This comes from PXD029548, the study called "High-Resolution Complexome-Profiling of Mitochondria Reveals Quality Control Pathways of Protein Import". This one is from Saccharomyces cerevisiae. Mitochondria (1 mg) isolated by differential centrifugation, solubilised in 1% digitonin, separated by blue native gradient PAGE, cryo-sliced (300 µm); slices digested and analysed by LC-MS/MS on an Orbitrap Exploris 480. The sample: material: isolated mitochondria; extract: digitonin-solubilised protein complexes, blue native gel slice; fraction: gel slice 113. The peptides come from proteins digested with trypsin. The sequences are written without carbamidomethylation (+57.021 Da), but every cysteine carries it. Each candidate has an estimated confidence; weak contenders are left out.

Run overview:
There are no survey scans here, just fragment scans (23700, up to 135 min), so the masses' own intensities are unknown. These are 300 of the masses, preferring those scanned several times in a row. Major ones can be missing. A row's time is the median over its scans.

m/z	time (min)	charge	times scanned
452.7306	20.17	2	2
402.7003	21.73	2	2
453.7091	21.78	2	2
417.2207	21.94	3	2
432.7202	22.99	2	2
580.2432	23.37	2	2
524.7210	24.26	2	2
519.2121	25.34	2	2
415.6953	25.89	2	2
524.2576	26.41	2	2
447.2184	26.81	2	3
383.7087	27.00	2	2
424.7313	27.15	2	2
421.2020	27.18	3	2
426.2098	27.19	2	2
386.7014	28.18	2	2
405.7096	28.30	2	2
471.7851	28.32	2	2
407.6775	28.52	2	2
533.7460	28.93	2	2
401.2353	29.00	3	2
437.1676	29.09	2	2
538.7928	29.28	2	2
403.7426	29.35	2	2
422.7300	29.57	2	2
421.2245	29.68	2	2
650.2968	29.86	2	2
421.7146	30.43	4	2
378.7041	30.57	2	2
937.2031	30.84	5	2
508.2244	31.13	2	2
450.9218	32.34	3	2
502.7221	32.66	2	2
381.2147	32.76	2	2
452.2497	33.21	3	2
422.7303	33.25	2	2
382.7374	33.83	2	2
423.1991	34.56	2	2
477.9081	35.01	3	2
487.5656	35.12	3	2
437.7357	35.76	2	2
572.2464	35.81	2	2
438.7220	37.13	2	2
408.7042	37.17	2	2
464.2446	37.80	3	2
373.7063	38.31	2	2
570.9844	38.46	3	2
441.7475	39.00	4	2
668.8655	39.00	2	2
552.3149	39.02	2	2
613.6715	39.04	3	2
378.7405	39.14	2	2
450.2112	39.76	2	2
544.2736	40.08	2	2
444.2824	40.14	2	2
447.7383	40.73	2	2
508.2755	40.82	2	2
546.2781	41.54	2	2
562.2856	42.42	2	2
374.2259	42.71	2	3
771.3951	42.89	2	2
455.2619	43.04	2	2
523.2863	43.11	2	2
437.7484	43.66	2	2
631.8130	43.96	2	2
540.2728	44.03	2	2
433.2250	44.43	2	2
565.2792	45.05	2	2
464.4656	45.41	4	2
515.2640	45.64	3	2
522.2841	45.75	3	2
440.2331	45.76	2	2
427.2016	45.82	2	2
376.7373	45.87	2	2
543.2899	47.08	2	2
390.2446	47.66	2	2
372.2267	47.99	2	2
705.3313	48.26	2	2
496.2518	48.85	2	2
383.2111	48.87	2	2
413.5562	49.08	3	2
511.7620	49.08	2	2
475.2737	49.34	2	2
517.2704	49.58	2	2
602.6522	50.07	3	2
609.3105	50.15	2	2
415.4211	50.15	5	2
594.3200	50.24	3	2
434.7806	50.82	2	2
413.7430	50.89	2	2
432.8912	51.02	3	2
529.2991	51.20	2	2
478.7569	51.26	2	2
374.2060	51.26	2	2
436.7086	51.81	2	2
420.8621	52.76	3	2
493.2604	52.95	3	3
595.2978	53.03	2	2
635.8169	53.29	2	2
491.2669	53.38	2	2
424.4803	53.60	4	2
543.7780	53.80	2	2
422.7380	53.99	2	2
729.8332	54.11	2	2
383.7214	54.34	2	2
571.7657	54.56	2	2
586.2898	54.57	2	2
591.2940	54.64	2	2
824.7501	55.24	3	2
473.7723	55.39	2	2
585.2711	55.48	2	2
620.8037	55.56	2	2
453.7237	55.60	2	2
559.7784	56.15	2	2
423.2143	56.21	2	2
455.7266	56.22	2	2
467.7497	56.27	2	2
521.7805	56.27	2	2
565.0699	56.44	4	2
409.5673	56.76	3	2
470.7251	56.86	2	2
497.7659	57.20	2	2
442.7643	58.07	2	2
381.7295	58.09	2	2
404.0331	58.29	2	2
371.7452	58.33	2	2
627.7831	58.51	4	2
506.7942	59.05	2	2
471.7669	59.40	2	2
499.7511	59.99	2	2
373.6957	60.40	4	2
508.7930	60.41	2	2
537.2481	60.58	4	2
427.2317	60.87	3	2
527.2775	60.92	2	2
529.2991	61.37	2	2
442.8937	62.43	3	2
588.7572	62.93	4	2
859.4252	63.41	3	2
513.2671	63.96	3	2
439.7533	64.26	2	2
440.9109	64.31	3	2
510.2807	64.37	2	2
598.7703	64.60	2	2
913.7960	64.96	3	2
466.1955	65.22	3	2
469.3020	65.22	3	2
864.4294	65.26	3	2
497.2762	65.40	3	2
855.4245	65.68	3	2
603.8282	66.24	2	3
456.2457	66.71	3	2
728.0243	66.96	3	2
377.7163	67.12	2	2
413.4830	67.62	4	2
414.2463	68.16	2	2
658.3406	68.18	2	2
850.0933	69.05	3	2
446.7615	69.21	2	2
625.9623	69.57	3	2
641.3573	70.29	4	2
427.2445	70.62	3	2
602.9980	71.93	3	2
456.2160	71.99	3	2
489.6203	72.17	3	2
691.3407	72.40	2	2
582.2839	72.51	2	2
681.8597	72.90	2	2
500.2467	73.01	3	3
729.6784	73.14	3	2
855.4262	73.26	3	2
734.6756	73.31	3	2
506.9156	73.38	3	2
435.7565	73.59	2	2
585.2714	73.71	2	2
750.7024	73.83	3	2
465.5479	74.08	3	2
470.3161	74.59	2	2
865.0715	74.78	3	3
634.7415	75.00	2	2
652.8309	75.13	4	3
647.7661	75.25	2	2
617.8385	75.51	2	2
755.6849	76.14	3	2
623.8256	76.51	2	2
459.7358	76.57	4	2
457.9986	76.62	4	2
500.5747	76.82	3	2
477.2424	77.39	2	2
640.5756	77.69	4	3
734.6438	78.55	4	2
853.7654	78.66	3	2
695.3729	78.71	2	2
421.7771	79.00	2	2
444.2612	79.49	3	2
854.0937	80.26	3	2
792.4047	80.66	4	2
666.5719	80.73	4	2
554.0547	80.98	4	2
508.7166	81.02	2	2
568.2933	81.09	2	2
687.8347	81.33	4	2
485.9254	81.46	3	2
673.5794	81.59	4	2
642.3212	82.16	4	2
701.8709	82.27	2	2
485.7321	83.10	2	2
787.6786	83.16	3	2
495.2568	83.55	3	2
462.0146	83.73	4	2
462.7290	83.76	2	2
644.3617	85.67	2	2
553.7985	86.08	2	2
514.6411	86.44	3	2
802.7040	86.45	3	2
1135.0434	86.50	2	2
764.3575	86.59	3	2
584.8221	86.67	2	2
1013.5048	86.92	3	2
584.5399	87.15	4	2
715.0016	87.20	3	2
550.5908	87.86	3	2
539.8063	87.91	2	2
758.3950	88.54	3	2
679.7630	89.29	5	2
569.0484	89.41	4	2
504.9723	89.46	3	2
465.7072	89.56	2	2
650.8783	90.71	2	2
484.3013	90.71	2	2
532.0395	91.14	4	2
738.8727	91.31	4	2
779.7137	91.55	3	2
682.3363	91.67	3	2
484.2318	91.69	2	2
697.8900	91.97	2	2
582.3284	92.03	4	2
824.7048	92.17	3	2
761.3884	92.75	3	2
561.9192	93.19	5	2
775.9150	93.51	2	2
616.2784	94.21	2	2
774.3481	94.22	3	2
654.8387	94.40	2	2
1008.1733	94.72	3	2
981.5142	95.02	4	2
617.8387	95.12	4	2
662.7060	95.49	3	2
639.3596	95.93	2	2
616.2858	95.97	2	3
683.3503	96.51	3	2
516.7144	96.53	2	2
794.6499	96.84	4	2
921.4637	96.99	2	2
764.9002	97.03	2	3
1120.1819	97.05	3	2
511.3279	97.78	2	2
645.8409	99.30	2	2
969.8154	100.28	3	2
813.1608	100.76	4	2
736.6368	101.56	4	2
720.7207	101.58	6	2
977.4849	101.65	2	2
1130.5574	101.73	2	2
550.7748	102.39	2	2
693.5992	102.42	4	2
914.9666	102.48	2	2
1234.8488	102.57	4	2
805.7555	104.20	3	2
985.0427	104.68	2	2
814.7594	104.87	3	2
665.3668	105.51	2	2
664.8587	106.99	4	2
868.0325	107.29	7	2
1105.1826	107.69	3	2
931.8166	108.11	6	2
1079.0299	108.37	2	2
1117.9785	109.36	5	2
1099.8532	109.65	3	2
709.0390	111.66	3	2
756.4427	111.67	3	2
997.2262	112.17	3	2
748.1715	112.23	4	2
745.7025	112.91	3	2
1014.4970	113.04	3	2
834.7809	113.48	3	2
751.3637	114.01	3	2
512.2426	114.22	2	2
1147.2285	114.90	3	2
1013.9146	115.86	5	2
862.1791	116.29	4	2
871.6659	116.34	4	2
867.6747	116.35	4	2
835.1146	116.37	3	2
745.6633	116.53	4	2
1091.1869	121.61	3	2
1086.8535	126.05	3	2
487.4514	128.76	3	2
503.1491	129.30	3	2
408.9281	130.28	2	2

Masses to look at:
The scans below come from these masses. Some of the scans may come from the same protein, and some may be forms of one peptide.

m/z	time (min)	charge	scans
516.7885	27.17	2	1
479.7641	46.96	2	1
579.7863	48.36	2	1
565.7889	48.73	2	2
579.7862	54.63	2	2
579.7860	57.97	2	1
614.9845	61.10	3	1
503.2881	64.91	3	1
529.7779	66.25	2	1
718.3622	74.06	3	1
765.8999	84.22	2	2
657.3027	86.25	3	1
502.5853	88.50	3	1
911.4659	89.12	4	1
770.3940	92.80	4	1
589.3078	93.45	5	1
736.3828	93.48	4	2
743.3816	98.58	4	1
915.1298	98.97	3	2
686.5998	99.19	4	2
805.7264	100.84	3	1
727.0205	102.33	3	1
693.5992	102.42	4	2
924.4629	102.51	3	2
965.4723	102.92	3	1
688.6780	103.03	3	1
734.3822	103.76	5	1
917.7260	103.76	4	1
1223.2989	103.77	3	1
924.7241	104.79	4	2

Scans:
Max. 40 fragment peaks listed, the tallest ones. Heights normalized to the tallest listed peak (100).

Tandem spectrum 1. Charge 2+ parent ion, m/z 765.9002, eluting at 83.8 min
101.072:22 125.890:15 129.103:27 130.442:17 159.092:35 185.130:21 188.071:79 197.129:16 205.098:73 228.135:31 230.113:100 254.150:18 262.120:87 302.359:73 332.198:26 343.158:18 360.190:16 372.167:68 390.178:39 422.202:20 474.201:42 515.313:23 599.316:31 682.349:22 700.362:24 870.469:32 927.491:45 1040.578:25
Top candidate: LNDKQTGLGLTQGW [very high]
Fragment ions: y1 at 205.10, y2 at 262.12, y3 at 390.18, b2 at 228.14, b3 at 343.16, b5 at 599.32, b6 at 700.36, b8 at 870.47, b9 at 927.49, b10 at 1040.58, y3-H2O at 372.17, y4-NH3 at 474.20, b6-H2O at 682.35, internal-QT at 230.11, immonium Q at 101.07, immonium W at 159.09

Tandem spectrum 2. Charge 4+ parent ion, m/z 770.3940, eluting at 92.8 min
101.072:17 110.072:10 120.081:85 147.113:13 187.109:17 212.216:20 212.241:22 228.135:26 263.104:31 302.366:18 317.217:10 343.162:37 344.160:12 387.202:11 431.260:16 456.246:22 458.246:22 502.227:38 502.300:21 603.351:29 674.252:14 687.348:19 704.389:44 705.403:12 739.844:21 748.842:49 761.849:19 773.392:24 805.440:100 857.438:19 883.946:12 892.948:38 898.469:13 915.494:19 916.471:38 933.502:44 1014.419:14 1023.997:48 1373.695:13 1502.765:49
Top candidate: INDLLNKDFYHATPAAFDVQTTTANGIK [very high]
Fragment ions: y1 at 147.11, y3 at 317.22, y4 at 431.26, y5 at 502.30, y6 at 603.35, y7 at 704.39, y8 at 805.44, y9 at 933.50, b2 at 228.14, b3 at 343.16, b4 at 456.25, b11 at 1373.70, b11^2+ at 687.35, b13^2+ at 773.39, b15^2+ at 857.44, b16^2+ at 892.95, b18^2+ at 1024.00, y9-H2O at 915.49, y9-NH3 at 916.47, y9-H2O^2+ at 458.25, b16-H2O^2+ at 883.95, internal-DF at 263.10, internal-PAAF at 387.20, internal-PAAFD at 502.23, immonium Q at 101.07, immonium H at 110.07, immonium F at 120.08

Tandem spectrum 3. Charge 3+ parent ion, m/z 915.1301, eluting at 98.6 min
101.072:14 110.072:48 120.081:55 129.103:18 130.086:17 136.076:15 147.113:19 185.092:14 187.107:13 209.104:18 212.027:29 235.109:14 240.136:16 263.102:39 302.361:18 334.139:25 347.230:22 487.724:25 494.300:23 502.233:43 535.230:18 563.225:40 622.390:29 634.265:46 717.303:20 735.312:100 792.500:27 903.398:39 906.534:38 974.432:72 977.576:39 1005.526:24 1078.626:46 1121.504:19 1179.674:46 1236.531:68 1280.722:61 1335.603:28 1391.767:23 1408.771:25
Top candidate: DFYHATPAAFDVQTTTANGIKFSLK [very high]
Fragment ions: y1 at 147.11, y3 at 347.23, y4 at 494.30, y5 at 622.39, y7 at 792.50, y8 at 906.53, y9 at 977.58, y10 at 1078.63, y11 at 1179.67, y12 at 1280.72, y13 at 1408.77, b2 at 263.10, b4 at 563.23, b5 at 634.27, b6 at 735.31, b8 at 903.40, b9 at 974.43, b9^2+ at 487.72, b10 at 1121.50, b11 at 1236.53, b12 at 1335.60, y1-H2O at 129.10, y1-NH3 at 130.09, y13-NH3 at 1391.77, b6-H2O at 717.30, a2 at 235.11, a4 at 535.23, internal-HA at 209.10, internal-PAA at 240.14, internal-AFD at 334.14, internal-PAAFD at 502.23, immonium Q at 101.07, immonium H at 110.07, immonium F at 120.08, immonium Y at 136.08

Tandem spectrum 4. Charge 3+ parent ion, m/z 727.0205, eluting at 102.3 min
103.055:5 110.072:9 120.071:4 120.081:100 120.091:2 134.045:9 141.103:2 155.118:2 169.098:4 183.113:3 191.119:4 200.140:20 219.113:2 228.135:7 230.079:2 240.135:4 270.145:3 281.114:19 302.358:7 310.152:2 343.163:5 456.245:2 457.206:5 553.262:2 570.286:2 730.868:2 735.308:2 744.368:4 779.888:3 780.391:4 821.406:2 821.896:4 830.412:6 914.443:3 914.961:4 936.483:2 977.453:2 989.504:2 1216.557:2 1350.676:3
Top candidate: NINDLLNKDFYHATPAAFD [very high]
Fragment ions: y1 at 134.05, y2 at 281.11, b2 at 228.14, b4 at 457.21, b5 at 570.29, b11 at 1350.68, b12^2+ at 744.37, b13^2+ at 779.89, b14^2+ at 830.41, b5-NH3 at 553.26, b7-NH3 at 780.39, b14-H2O^2+ at 821.41, b14-NH3^2+ at 821.90, a2 at 200.14, internal-PA-CO at 141.10, internal-PA at 169.10, internal-AF-CO at 191.12, internal-AF at 219.11, internal-ND at 230.08, internal-PAA at 240.14, internal-ATP at 270.15, internal-HAT at 310.15, internal-IND at 343.16, internal-INDL at 456.25, immonium H at 110.07, immonium F at 120.08

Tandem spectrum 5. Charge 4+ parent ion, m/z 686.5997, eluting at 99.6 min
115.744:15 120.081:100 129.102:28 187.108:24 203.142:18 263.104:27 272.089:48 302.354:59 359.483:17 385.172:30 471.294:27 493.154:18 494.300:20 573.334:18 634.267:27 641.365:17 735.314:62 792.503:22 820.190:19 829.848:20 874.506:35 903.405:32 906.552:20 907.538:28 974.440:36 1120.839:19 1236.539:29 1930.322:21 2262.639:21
The same neutral mass as scan 3, at another charge. Shared peaks include that scan's b5, b6, b8, b9, b11, y4, y7 and y8.
Top candidate: DFYHATPAAFDVQTTTANGIKFSLK [high]
Fragment ions: y4 at 494.30, y7 at 792.50, y8 at 906.55, b2 at 263.10, b5 at 634.27, b6 at 735.31, b8 at 903.41, b9 at 974.44, b11 at 1236.54, y1-H2O at 129.10, immonium F at 120.08

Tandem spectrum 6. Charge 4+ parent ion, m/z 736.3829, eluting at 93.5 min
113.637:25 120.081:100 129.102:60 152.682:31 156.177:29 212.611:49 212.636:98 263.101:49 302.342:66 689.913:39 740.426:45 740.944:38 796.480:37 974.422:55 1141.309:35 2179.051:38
Top candidate: DFYHATPAAFDVQTTTANGIKFSLKAK [low]
Fragment ions: y13^2+ at 689.91, y14^2+ at 740.43, b2 at 263.10, b9 at 974.42, y1-H2O at 129.10, immonium F at 120.08

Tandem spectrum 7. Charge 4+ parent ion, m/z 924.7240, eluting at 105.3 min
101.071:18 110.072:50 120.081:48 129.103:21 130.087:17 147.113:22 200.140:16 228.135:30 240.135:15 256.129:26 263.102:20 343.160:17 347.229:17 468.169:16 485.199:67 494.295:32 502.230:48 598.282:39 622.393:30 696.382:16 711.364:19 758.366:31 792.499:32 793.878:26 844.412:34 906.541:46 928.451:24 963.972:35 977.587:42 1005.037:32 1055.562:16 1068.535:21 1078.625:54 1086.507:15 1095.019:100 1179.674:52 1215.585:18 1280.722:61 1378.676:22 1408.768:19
Relative to scan 5, the neutral mass is about 952.50 Da heavier. Shared peaks include that scan's y4, y7 and y8.
Top candidate: [Formyl]-NINDLLNKDFYHATPAAFDVQTTTANGIKFSLK [moderate]
Fragment ions: y1 at 147.11, y3 at 347.23, y4 at 494.30, y5 at 622.39, y7 at 792.50, y8 at 906.54, y9 at 977.59, y10 at 1078.63, y11 at 1179.67, y12 at 1280.72, y13 at 1408.77, y19^2+ at 1005.04, y20^2+ at 1055.56, b2 at 256.13, b4 at 485.20, b5 at 598.28, b6 at 711.36, b9 at 1068.54, b11 at 1378.68, b12^2+ at 758.37, b13^2+ at 793.88, b14^2+ at 844.41, b16^2+ at 928.45, b17^2+ at 963.97, b19^2+ at 1095.02, y1-H2O at 129.10, y1-NH3 at 130.09, y13-NH3^2+ at 696.38, b4-NH3 at 468.17, b19-NH3^2+ at 1086.51, a2 at 228.14, internal-PAA at 240.14, internal-DF at 263.10, internal-IND at 343.16, internal-PAAFD at 502.23, immonium Q at 101.07, immonium H at 110.07, immonium F at 120.08

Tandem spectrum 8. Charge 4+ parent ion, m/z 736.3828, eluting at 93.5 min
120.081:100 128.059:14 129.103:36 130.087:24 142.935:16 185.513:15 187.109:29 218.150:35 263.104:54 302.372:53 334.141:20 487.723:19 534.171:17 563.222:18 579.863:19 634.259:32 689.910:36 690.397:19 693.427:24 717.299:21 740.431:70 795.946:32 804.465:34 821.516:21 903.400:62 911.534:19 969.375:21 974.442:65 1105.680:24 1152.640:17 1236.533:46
Against scan 5, this peptide measures about 199.13 Da heavier. Recurring here: that scan's b2, b5, b8, b9 and b11. Moved by the same mass: that scan's y4 to 693.43 (y6 here), y8 to 1105.68 (y10 here).
Top candidate: DFYHATPAAFDVQTTTANGIKFSLKAK [very high]
Fragment ions: y2 at 218.15, y6 at 693.43, y7 at 821.52, y10 at 1105.68, y13^2+ at 689.91, y14^2+ at 740.43, y15^2+ at 804.47, b2 at 263.10, b4 at 563.22, b5 at 634.26, b8 at 903.40, b9 at 974.44, b9^2+ at 487.72, b11 at 1236.53, y1-H2O at 129.10, y1-NH3 at 130.09, y11-H2O^2+ at 579.86, y15-NH3^2+ at 795.95, b6-H2O at 717.30, internal-AFD at 334.14, immonium F at 120.08

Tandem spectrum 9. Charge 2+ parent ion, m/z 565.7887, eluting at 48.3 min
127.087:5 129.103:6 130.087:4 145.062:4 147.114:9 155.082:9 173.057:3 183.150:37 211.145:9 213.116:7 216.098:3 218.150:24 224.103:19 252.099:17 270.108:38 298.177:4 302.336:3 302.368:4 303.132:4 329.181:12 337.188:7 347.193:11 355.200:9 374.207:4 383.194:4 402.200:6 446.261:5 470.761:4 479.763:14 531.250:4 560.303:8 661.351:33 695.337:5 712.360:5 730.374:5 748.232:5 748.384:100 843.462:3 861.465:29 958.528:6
Top candidate: DGPLSTNVEAK [very high]
Fragment ions: y1 at 147.11, y2 at 218.15, y3 at 347.19, y4 at 446.26, y5 at 560.30, y6 at 661.35, y7 at 748.38, y8 at 861.47, y9 at 958.53, y9^2+ at 479.76, b2 at 173.06, b3 at 270.11, b4 at 383.19, y1-H2O at 129.10, y1-NH3 at 130.09, y3-H2O at 329.18, y7-H2O at 730.37, y8-H2O at 843.46, y9-H2O^2+ at 470.76, b3-H2O at 252.10, a2 at 145.06, a4 at 355.20, internal-GP-CO at 127.09, internal-GP at 155.08, internal-PL-CO at 183.15, internal-PL at 211.15, internal-TN at 216.10, internal-PLS at 298.18, internal-STN at 303.13, internal-STNV at 402.20

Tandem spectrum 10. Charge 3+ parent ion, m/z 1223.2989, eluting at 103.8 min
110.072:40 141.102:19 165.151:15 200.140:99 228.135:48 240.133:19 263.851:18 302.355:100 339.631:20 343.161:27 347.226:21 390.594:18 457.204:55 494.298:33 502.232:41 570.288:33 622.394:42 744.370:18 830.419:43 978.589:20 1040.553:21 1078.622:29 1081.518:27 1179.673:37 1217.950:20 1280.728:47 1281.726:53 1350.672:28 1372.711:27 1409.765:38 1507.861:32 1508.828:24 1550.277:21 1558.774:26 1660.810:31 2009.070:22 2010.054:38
Against scan 3, the neutral mass is about 924.51 Da heavier. Shared peaks include scan 3's y3, y4, y5, y10, y11 and y12. Moved by the same mass: scan 3's b5 to 1558.77 (b13 here).
Top candidate: NINDLLNKDFYHATPAAFDVQTTTANGIKFSLK [high]
Fragment ions: y3 at 347.23, y4 at 494.30, y5 at 622.39, y10 at 1078.62, y11 at 1179.67, y12 at 1280.73, y14 at 1507.86, y19 at 2009.07, b2 at 228.14, b4 at 457.20, b5 at 570.29, b9 at 1040.55, b11 at 1350.67, b12^2+ at 744.37, b13 at 1558.77, b14^2+ at 830.42, a2 at 200.14, internal-PAA at 240.13, internal-IND at 343.16, internal-PAAFD at 502.23, immonium H at 110.07, y12 isotope at 1281.73

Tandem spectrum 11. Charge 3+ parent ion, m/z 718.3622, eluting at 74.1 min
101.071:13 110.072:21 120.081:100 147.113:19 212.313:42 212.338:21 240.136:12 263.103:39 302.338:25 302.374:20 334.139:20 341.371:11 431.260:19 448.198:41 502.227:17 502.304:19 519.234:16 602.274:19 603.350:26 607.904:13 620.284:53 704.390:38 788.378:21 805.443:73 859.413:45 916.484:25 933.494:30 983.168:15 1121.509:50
Compared with scan 2, this peptide measures about 925.48 Da lighter. Shared peaks include that scan's y1, y4, y5, y6, y7, y8 and y9.
Top candidate: FYHATPAAFDVQTTTANGIK [very high]
Fragment ions: y1 at 147.11, y4 at 431.26, y5 at 502.30, y6 at 603.35, y7 at 704.39, y8 at 805.44, y9 at 933.49, b3 at 448.20, b4 at 519.23, b5 at 620.28, b7 at 788.38, b8 at 859.41, b10 at 1121.51, y9-NH3 at 916.48, b5-H2O at 602.27, internal-PAA at 240.14, internal-FD at 263.10, internal-AFD at 334.14, internal-PAAFD at 502.23, immonium Q at 101.07, immonium H at 110.07, immonium F at 120.08

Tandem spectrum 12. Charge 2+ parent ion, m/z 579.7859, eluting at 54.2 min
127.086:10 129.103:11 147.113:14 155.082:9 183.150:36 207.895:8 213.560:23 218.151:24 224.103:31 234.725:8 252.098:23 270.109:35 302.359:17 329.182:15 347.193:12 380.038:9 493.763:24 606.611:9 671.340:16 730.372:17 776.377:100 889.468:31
Compared with scan 9, this peptide measures about 27.99 Da heavier. Recurring here: scan 9's b3, y1, y2 and y3. Moved by the same mass, divided by the ion's charge: scan 9's y7 to 776.38, y8 to 889.47, y9^2+ to 493.76.
Top candidate: DGPLS[Formyl]TNVEAK [low] / DGPLST[Formyl]NVEAK [very low]
The doubt is over which residue is modified.
Fragment ions, taking the likeliest candidate: y1 at 147.11, y2 at 218.15, y3 at 347.19, y7 at 776.38, y8 at 889.47, y9^2+ at 493.76, b3 at 270.11, y1-H2O at 129.10, y3-H2O at 329.18, b3-H2O at 252.10, internal-GP-CO at 127.09, internal-GP at 155.08

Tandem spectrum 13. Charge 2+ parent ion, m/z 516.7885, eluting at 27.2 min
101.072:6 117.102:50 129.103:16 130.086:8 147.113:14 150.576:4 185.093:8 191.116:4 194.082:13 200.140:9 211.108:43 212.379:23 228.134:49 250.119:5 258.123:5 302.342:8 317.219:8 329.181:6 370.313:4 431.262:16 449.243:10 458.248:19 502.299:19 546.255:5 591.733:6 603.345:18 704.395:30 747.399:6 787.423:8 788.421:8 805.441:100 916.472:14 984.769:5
Against scan 11, the neutral mass is about 1120.50 Da lighter. Shared peaks include scan 11's y1, y4, y5, y6, y7 and y8.
Top candidate: VQTTTANGIK [very high]
Fragment ions: y1 at 147.11, y3 at 317.22, y4 at 431.26, y5 at 502.30, y6 at 603.35, y7 at 704.40, y8 at 805.44, b2 at 228.13, b3 at 329.18, y1-H2O at 129.10, y1-NH3 at 130.09, y8-NH3 at 788.42, y9-NH3 at 916.47, y9-H2O^2+ at 458.25, b2-NH3 at 211.11, a2 at 200.14, immonium Q at 101.07

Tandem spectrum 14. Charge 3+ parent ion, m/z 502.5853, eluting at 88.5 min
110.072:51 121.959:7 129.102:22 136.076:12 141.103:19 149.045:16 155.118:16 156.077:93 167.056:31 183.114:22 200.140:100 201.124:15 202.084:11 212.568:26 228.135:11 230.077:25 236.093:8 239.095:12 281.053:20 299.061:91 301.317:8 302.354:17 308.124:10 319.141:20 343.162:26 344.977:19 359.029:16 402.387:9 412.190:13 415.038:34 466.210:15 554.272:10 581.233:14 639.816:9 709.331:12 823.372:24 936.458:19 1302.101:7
Top candidate: NINDLLNKDFYH [very high]
Fragment ions: y1 at 156.08, y2 at 319.14, y3 at 466.21, y4 at 581.23, y5 at 709.33, y6 at 823.37, y6^2+ at 412.19, y7 at 936.46, y10^2+ at 639.82, b2 at 228.14, a2 at 200.14, internal-ND-CO at 202.08, internal-ND at 230.08, internal-IND at 343.16, immonium H at 110.07, immonium Y at 136.08

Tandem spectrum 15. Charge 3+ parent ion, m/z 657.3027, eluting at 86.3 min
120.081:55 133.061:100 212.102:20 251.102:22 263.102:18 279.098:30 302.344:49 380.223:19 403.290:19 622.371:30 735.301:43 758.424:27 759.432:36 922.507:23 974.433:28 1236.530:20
Against scan 3, this peptide measures about 773.48 Da lighter. Shared peaks include that scan's b2, b6, b9 and b11.
Top candidate: DFYHATPAAFDVQTTTAN [high]
Fragment ions: y1 at 133.06, b2 at 263.10, b6 at 735.30, b9 at 974.43, b11 at 1236.53, immonium F at 120.08

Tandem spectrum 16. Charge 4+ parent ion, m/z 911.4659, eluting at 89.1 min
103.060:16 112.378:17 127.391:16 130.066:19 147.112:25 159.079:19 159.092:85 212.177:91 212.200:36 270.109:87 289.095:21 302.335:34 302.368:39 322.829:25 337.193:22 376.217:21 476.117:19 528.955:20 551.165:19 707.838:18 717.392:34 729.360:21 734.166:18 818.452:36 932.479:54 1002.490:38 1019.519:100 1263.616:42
Top candidate: DGPLSTNVEAKLNDKQTGLGLTQGWSNTNNLQTK [low]
Fragment ions: y1 at 147.11, y3 at 376.22, y6 at 717.39, y7 at 818.45, y8 at 932.48, y9 at 1019.52, b3 at 270.11, y9-NH3 at 1002.49, internal-TG at 159.08, immonium W at 159.09

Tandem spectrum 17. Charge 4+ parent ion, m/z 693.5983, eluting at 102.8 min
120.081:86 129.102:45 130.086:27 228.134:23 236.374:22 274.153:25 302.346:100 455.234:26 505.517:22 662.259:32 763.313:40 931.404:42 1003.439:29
Top candidate: [Formyl]-DFYHATPAAFDVQTTTANGIKFSLK [very low]
Fragment ions: b5 at 662.26, b6 at 763.31, b8 at 931.40, y1-H2O at 129.10, y1-NH3 at 130.09, internal-VQ at 228.13, immonium F at 120.08

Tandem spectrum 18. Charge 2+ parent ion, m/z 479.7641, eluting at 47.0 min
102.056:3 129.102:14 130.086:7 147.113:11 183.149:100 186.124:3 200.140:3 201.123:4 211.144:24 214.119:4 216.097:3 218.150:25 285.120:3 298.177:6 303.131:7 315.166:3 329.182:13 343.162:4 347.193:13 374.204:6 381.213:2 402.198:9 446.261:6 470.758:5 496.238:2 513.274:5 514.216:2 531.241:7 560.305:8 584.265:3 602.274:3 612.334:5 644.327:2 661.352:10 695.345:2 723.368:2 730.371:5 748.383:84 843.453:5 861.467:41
Compared with scan 9, the neutral mass is about 172.05 Da lighter. Recurring here: scan 9's y1, y2, y3, y4, y5, y6, y7 and y8. Shifted by that mass: that scan's b4 to 211.14 (b2 here).
Top candidate: PLSTNVEAK [very high]
Fragment ions: y1 at 147.11, y2 at 218.15, y3 at 347.19, y4 at 446.26, y5 at 560.31, y6 at 661.35, y7 at 748.38, y8 at 861.47, b2 at 211.14, b3 at 298.18, b6 at 612.33, y1-H2O at 129.10, y1-NH3 at 130.09, y2-H2O at 200.14, y2-NH3 at 201.12, y3-H2O at 329.18, y6-NH3 at 644.33, y7-H2O at 730.37, y8-H2O at 843.45, b4-H2O at 381.21, b5-NH3 at 496.24, b7-H2O at 723.37, a2 at 183.15, p-H2O^2+ at 470.76, internal-NV-CO at 186.12, internal-NV at 214.12, internal-TN at 216.10, internal-STN-H2O at 285.12, internal-STN at 303.13, internal-TNV at 315.17, internal-NVE at 343.16, internal-STNV at 402.20, immonium E at 102.06

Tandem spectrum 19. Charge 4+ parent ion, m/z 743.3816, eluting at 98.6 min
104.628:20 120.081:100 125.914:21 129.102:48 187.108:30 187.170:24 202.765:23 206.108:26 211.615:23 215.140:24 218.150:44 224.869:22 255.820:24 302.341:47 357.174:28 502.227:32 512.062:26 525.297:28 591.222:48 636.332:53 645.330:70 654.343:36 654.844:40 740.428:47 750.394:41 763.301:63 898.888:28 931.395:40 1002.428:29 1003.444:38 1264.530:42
Top candidate: no confident match

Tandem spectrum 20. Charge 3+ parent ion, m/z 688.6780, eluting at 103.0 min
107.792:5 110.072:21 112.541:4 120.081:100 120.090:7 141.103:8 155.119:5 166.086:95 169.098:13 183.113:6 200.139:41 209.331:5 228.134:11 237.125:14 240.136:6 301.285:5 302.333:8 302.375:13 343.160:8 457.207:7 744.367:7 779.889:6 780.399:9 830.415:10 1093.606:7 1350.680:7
Relative to scan 4, the neutral mass is about 115.03 Da lighter. Shared peaks include that scan's b2, b4, b11, b12^2+, b13^2+ and b14^2+. Shifted by that mass: scan 4's y2 to 166.09 (y1 here).
Top candidate: NINDLLNKDFYHATPAAF [high]
Fragment ions: y1 at 166.09, y2 at 237.13, b2 at 228.13, b4 at 457.21, b11 at 1350.68, b12^2+ at 744.37, b13^2+ at 779.89, b14^2+ at 830.42, b7-NH3 at 780.40, a2 at 200.14, internal-PA-CO at 141.10, internal-PA at 169.10, internal-PAA at 240.14, internal-IND at 343.16, immonium H at 110.07, immonium F at 120.08

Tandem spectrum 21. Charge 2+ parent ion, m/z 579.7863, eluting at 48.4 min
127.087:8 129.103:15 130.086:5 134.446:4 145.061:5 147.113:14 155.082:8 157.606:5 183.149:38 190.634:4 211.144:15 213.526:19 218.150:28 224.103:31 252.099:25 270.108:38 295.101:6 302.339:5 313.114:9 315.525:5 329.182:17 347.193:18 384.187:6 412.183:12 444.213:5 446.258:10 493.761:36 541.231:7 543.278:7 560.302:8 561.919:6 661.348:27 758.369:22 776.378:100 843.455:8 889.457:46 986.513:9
Compared with scan 9, this peptide measures about 28.00 Da heavier. Recurring here: scan 9's b3, y1, y2, y3, y4, y5 and y6. Moved by the same mass, divided by the ion's charge: scan 9's y7 to 776.38, y8 to 889.46, y9 to 986.51, y9^2+ to 493.76.
Top candidate: DGPLS[Formyl]TNVEAK [high]
Fragment ions: y1 at 147.11, y2 at 218.15, y3 at 347.19, y4 at 446.26, y5 at 560.30, y6 at 661.35, y7 at 776.38, y8 at 889.46, y9 at 986.51, y9^2+ at 493.76, b3 at 270.11, y1-H2O at 129.10, y1-NH3 at 130.09, y3-H2O at 329.18, y5-NH3 at 543.28, y7-H2O at 758.37, b3-H2O at 252.10, a2 at 145.06, internal-GP-CO at 127.09, internal-GP at 155.08, internal-PL-CO at 183.15, internal-PL at 211.14

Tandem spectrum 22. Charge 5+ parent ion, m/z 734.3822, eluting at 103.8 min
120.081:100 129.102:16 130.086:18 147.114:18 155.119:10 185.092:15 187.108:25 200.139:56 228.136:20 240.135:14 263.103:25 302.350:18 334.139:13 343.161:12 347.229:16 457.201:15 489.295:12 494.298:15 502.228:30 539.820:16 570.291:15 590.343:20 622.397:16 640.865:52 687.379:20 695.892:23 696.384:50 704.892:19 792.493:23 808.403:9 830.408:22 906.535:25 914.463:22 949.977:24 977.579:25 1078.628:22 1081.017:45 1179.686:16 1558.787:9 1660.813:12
The same neutral mass as scan 10, in a different charge state and at about the same time. Shared peaks include that scan's b5, b13, b14^2+, y3, y4, y5, y10 and y11.
Top candidate: NINDLLNKDFYHATPAAFDVQTTTANGIKFSLK [very high]
Fragment ions: y1 at 147.11, y3 at 347.23, y4 at 494.30, y5 at 622.40, y7 at 792.49, y8 at 906.54, y9 at 977.58, y9^2+ at 489.30, y10 at 1078.63, y10^2+ at 539.82, y11 at 1179.69, y11^2+ at 590.34, y12^2+ at 640.87, y13^2+ at 704.89, b2 at 228.14, b4 at 457.20, b5 at 570.29, b13 at 1558.79, b14^2+ at 830.41, b16^2+ at 914.46, b17^2+ at 949.98, b19^2+ at 1081.02, y1-H2O at 129.10, y1-NH3 at 130.09, y13-H2O^2+ at 695.89, y13-NH3^2+ at 696.38, a2 at 200.14, internal-PAA at 240.14, internal-DF at 263.10, internal-AFD at 334.14, internal-IND at 343.16, internal-PAAFD at 502.23, immonium F at 120.08

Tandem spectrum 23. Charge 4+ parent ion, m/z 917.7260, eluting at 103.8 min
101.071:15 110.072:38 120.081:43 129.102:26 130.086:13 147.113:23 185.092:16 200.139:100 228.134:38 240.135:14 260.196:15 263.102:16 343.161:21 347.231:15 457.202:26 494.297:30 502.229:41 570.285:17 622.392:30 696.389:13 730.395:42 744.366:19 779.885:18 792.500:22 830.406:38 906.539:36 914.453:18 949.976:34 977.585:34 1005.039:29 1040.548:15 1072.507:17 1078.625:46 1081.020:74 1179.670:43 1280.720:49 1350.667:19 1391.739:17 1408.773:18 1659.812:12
Same neutral mass as scan 10, in a different charge state and at about the same time. The peaks in common include that scan's b12^2+, b14^2+, y3, y4, y5, y10, y11 and y12.
Top candidate: NINDLLNKDFYHATPAAFDVQTTTANGIKFSLK [very high]
Fragment ions: y1 at 147.11, y2 at 260.20, y3 at 347.23, y4 at 494.30, y5 at 622.39, y7 at 792.50, y8 at 906.54, y9 at 977.59, y10 at 1078.63, y11 at 1179.67, y12 at 1280.72, y13 at 1408.77, y19^2+ at 1005.04, b2 at 228.13, b4 at 457.20, b5 at 570.29, b11 at 1350.67, b12^2+ at 744.37, b13^2+ at 779.89, b14 at 1659.81, b14^2+ at 830.41, b16^2+ at 914.45, b17^2+ at 949.98, b19^2+ at 1081.02, y1-H2O at 129.10, y1-NH3 at 130.09, b19-NH3^2+ at 1072.51, a2 at 200.14, internal-PAA at 240.14, internal-DF at 263.10, internal-IND at 343.16, internal-PAAFD at 502.23, immonium Q at 101.07, immonium H at 110.07, immonium F at 120.08

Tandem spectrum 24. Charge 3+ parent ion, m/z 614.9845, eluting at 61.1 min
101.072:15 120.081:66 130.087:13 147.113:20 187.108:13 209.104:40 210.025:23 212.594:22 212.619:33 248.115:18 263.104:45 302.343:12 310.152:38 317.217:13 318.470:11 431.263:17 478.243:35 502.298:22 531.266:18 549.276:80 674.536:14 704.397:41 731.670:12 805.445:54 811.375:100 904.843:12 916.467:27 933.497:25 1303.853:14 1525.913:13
Compared with scan 11, this peptide measures about 310.13 Da lighter. The peaks in common include scan 11's y1, y4, y5, y7, y8 and y9. Moved by the same mass: scan 11's b4 to 209.10 (b2 here), b5 to 310.15 (b3 here), b7 to 478.24 (b5 here), b8 to 549.28 (b6 here), b10 to 811.38 (b8 here).
Top candidate: HATPAAFDVQTTTANGIK [very high]
Fragment ions: y1 at 147.11, y3 at 317.22, y4 at 431.26, y5 at 502.30, y7 at 704.40, y8 at 805.45, y9 at 933.50, b2 at 209.10, b3 at 310.15, b5 at 478.24, b6 at 549.28, b8 at 811.38, y1-NH3 at 130.09, y9-NH3 at 916.47, b6-H2O at 531.27, internal-FD at 263.10, immonium Q at 101.07, immonium F at 120.08

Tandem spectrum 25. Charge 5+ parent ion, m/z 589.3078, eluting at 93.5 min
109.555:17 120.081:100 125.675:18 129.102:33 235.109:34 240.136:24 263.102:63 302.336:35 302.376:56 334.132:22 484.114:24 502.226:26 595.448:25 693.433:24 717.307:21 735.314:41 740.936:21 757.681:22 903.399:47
Same neutral mass as scan 8, in a different charge state and at about the same time. Recurring here: that scan's b2, b8 and y6.
Top candidate: DFYHATPAAFDVQTTTANGIKFSLKAK [low]
Fragment ions: y6 at 693.43, b2 at 263.10, b6 at 735.31, b8 at 903.40, y1-H2O at 129.10, b6-H2O at 717.31, a2 at 235.11, internal-PAA at 240.14, internal-PAAFD at 502.23, immonium F at 120.08

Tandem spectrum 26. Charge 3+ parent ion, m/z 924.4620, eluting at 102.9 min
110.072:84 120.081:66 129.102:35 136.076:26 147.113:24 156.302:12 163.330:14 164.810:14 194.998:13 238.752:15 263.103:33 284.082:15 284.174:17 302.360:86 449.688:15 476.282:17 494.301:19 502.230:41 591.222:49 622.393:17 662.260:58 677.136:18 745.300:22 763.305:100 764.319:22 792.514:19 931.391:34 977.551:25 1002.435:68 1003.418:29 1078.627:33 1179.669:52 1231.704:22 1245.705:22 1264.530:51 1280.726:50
Compared with scan 5, this peptide measures about 27.99 Da heavier. Shared peaks include scan 5's y4. Shifted by that mass: that scan's b5 to 662.26, b6 to 763.31, b8 to 931.39, b9 to 1002.44, b11 to 1264.53.
Top candidate: [Formyl]-DFYHATPAAFDVQTTTANGIKFSLK [moderate]
Fragment ions: y1 at 147.11, y4 at 494.30, y5 at 622.39, y10 at 1078.63, y11 at 1179.67, y12 at 1280.73, b4 at 591.22, b5 at 662.26, b6 at 763.31, b8 at 931.39, b9 at 1002.44, b11 at 1264.53, y1-H2O at 129.10, y4-H2O at 476.28, b6-H2O at 745.30, a2 at 263.10, internal-PAAFD at 502.23, immonium H at 110.07, immonium F at 120.08, immonium Y at 136.08

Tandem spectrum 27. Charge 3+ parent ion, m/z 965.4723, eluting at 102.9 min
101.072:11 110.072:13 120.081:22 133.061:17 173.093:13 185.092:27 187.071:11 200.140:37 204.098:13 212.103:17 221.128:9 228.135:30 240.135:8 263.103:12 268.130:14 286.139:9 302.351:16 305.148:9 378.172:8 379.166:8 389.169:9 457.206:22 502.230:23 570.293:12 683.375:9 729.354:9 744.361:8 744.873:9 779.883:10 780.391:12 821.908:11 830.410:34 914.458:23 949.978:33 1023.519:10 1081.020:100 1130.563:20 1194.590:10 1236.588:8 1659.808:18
Compared with scan 4, the neutral mass is about 715.36 Da heavier. Recurring here: scan 4's b2, b4, b5, b12^2+, b13^2+ and b14^2+.
Top candidate: NINDLLNKDFYHATPAAFDVQTTTAN [very high]
Fragment ions: y1 at 133.06, y2 at 204.10, y3 at 305.15, b2 at 228.14, b4 at 457.21, b5 at 570.29, b6 at 683.38, b12^2+ at 744.36, b13^2+ at 779.88, b14 at 1659.81, b14^2+ at 830.41, b16^2+ at 914.46, b17^2+ at 949.98, b18^2+ at 1023.52, b19^2+ at 1081.02, b20^2+ at 1130.56, b21^2+ at 1194.59, y2-NH3 at 187.07, y4-NH3 at 389.17, b7-NH3 at 780.39, b14-NH3^2+ at 821.91, b22-NH3^2+ at 1236.59, a2 at 200.14, internal-AT at 173.09, internal-PAA at 240.14, internal-DF at 263.10, internal-PAAFD at 502.23, immonium Q at 101.07, immonium H at 110.07, immonium F at 120.08

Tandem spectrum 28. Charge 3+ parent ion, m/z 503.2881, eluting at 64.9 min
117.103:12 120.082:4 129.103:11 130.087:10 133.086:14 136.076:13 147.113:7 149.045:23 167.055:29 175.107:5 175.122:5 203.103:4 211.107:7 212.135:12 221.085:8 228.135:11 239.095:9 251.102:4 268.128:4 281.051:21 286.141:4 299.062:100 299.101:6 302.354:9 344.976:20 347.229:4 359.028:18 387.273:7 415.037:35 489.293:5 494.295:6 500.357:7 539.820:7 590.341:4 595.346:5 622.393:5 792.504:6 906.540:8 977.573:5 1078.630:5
Against scan 13, the neutral mass is about 475.28 Da heavier. Recurring here: that scan's b2 and y1. Shifted by that mass: scan 13's y3 to 792.50 (y7 here), y4 to 906.54 (y8 here), y5 to 977.57 (y9 here), y6 to 1078.63 (y10 here).
Top candidate: VQTTTANGIKFSLK [very high]
Fragment ions: y1 at 147.11, y3 at 347.23, y4 at 494.30, y5 at 622.39, y7 at 792.50, y8 at 906.54, y9 at 977.57, y9^2+ at 489.29, y10 at 1078.63, y10^2+ at 539.82, y11^2+ at 590.34, b2 at 228.14, y1-H2O at 129.10, y1-NH3 at 130.09, b2-NH3 at 211.11, immonium F at 120.08

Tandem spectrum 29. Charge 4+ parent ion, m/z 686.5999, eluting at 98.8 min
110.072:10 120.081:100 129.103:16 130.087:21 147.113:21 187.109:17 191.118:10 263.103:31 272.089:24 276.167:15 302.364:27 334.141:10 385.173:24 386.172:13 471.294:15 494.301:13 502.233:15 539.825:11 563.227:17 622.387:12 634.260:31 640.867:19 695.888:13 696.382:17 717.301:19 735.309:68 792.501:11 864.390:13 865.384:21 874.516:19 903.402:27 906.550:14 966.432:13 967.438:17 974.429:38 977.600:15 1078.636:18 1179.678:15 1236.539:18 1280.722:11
Same precursor as scan 5. Shared peaks include that scan's b5, b6, b8, b9, b11, y4, y7 and y8.
Top candidate: DFYHATPAAFDVQTTTANGIKFSLK [very high]
Fragment ions: y1 at 147.11, y4 at 494.30, y5 at 622.39, y7 at 792.50, y8 at 906.55, y10 at 1078.64, y10^2+ at 539.83, y11 at 1179.68, y12 at 1280.72, y12^2+ at 640.87, b2 at 263.10, b4 at 563.23, b5 at 634.26, b6 at 735.31, b8 at 903.40, b9 at 974.43, b11 at 1236.54, y1-H2O at 129.10, y1-NH3 at 130.09, y13-H2O^2+ at 695.89, y13-NH3^2+ at 696.38, b6-H2O at 717.30, b18-H2O^2+ at 967.44, internal-AFD at 334.14, internal-PAAFD at 502.23, immonium H at 110.07, immonium F at 120.08

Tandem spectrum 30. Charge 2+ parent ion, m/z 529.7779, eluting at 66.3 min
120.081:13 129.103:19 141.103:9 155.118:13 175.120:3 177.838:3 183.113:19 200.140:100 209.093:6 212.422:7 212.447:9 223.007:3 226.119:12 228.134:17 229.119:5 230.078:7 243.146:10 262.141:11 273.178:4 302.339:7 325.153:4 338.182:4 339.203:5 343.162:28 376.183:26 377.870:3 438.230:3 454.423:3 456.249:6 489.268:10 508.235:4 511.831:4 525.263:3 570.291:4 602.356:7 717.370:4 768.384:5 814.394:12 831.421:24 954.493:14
Against scan 14, the neutral mass is about 447.19 Da lighter. Shared peaks include scan 14's b2. Moved by the same mass: scan 14's y5 to 262.14 (y2 here), y6 to 376.18 (y3 here), y7 to 489.27 (y4 here).
Top candidate: NINDLLNKD [very high]
Fragment ions: y2 at 262.14, y3 at 376.18, y4 at 489.27, y5 at 602.36, y6 at 717.37, y7 at 831.42, b2 at 228.13, b5 at 570.29, y7-NH3 at 814.39, b3-NH3 at 325.15, a2 at 200.14, internal-DL at 229.12, internal-ND at 230.08, internal-NK at 243.15, internal-IND at 343.16, internal-INDL at 456.25

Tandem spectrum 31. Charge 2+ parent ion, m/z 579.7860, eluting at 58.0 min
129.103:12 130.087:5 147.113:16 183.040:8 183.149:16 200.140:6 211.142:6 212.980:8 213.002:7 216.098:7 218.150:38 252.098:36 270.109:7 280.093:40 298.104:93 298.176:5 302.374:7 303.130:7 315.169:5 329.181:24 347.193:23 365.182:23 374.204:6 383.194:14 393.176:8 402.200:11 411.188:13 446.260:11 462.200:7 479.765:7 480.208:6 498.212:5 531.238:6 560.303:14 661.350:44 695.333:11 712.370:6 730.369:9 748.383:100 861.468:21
The same precursor as scan 21, but 10 min later. A modification may sit on another residue here, which would move the fragments between the two sites. Recurring here: that scan's y1, y2, y3, y4, y5 and y6.
Top candidate: [Formyl]-DGPLSTNVEAK [high]
Fragment ions: y1 at 147.11, y2 at 218.15, y3 at 347.19, y4 at 446.26, y5 at 560.30, y6 at 661.35, y7 at 748.38, y8 at 861.47, y9^2+ at 479.77, b3 at 298.10, b4 at 411.19, y1-H2O at 129.10, y1-NH3 at 130.09, y2-H2O at 200.14, y3-H2O at 329.18, y7-H2O at 730.37, b2-H2O at 183.04, b3-H2O at 280.09, b4-H2O at 393.18, b5-H2O at 480.21, a3 at 270.11, a4 at 383.19, internal-PL-CO at 183.15, internal-PL at 211.14, internal-TN at 216.10, internal-PLS at 298.18, internal-STN at 303.13, internal-STNV at 402.20

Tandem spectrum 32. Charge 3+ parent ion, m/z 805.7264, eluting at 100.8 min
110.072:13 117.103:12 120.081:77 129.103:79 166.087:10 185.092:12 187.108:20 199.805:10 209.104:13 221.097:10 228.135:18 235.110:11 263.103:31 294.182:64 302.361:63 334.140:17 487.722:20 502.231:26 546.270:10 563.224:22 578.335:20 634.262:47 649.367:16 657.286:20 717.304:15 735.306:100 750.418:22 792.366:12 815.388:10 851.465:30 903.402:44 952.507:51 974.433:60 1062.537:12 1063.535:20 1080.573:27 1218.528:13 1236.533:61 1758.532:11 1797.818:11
Relative to scan 3, this peptide measures about 328.21 Da lighter. The peaks in common include that scan's b2, b4, b5, b6, b8, b9, b9^2+ and b11. Moved by the same mass: scan 3's y4 to 166.09 (y1 here), y5 to 294.18 (y2 here), y8 to 578.34 (y5 here), y9 to 649.37 (y6 here), y10 to 750.42 (y7 here).
Top candidate: DFYHATPAAFDVQTTTANGIKF [very high]
Fragment ions: y1 at 166.09, y2 at 294.18, y5 at 578.34, y6 at 649.37, y7 at 750.42, y8 at 851.47, y9 at 952.51, y10 at 1080.57, b2 at 263.10, b4 at 563.22, b5 at 634.26, b6 at 735.31, b8 at 903.40, b9 at 974.43, b9^2+ at 487.72, b11 at 1236.53, y10-NH3 at 1063.54, b6-H2O at 717.30, b11-H2O at 1218.53, a2 at 235.11, internal-HA at 209.10, internal-VQ at 228.14, internal-AFD at 334.14, internal-PAAFD at 502.23, immonium H at 110.07, immonium F at 120.08

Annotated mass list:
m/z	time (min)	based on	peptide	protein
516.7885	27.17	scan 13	VQTTTANGIK	POR1
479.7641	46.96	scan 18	PLSTNVEAK	POR1
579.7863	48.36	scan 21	DGPLS[Formyl]TNVEAK	POR1
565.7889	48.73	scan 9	DGPLSTNVEAK	POR1
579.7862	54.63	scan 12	DGPLS[Formyl]TNVEAK (site uncertain)	POR1
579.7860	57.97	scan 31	[Formyl]-DGPLSTNVEAK	POR1
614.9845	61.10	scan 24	HATPAAFDVQTTTANGIK	POR1
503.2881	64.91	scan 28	VQTTTANGIKFSLK	POR1
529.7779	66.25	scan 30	NINDLLNKD	POR1
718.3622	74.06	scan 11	FYHATPAAFDVQTTTANGIK	POR1
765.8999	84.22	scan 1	LNDKQTGLGLTQGW	POR1
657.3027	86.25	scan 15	DFYHATPAAFDVQTTTAN	POR1
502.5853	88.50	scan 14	NINDLLNKDFYH	POR1
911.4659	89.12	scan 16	DGPLSTNVEAKLNDKQTGLGLTQGWSNTNNLQTK (uncertain)	POR1, if the peptide is right
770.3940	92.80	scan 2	INDLLNKDFYHATPAAFDVQTTTANGIK	POR1
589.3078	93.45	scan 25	DFYHATPAAFDVQTTTANGIKFSLKAK (uncertain)	POR1, if the peptide is right
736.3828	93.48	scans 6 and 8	DFYHATPAAFDVQTTTANGIKFSLKAK	POR1
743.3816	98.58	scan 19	unknown	-
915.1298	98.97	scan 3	DFYHATPAAFDVQTTTANGIKFSLK	POR1
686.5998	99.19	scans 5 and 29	DFYHATPAAFDVQTTTANGIKFSLK	POR1
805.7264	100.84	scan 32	DFYHATPAAFDVQTTTANGIKF	POR1
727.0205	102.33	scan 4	NINDLLNKDFYHATPAAFD	POR1
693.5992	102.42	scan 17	[Formyl]-DFYHATPAAFDVQTTTANGIKFSLK (only a guess)	POR1, if the peptide is right
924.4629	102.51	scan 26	[Formyl]-DFYHATPAAFDVQTTTANGIKFSLK (uncertain)	POR1, if the peptide is right
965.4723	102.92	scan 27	NINDLLNKDFYHATPAAFDVQTTTAN	POR1
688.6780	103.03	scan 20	NINDLLNKDFYHATPAAF	POR1
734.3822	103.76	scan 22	NINDLLNKDFYHATPAAFDVQTTTANGIKFSLK	POR1
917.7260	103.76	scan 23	NINDLLNKDFYHATPAAFDVQTTTANGIKFSLK	POR1
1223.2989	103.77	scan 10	NINDLLNKDFYHATPAAFDVQTTTANGIKFSLK	POR1
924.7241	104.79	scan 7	[Formyl]-NINDLLNKDFYHATPAAFDVQTTTANGIKFSLK (uncertain)	POR1, if the peptide is right

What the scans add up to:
- Scans 1, 2, 3, 4, 5, 8, 9, 10, 11, 12, 13, 14, 15, 18, 20, 21, 22, 23, 24, 27, 28, 29, 30, 31 and 32: 18 peptides of Non-selective voltage-gated ion channel 1 (POR1, P04840). These scans cover residues 12-46 and 51-75 of its 283 residues. Scans 6, 7, 16, 17, 25 and 26 may belong here too.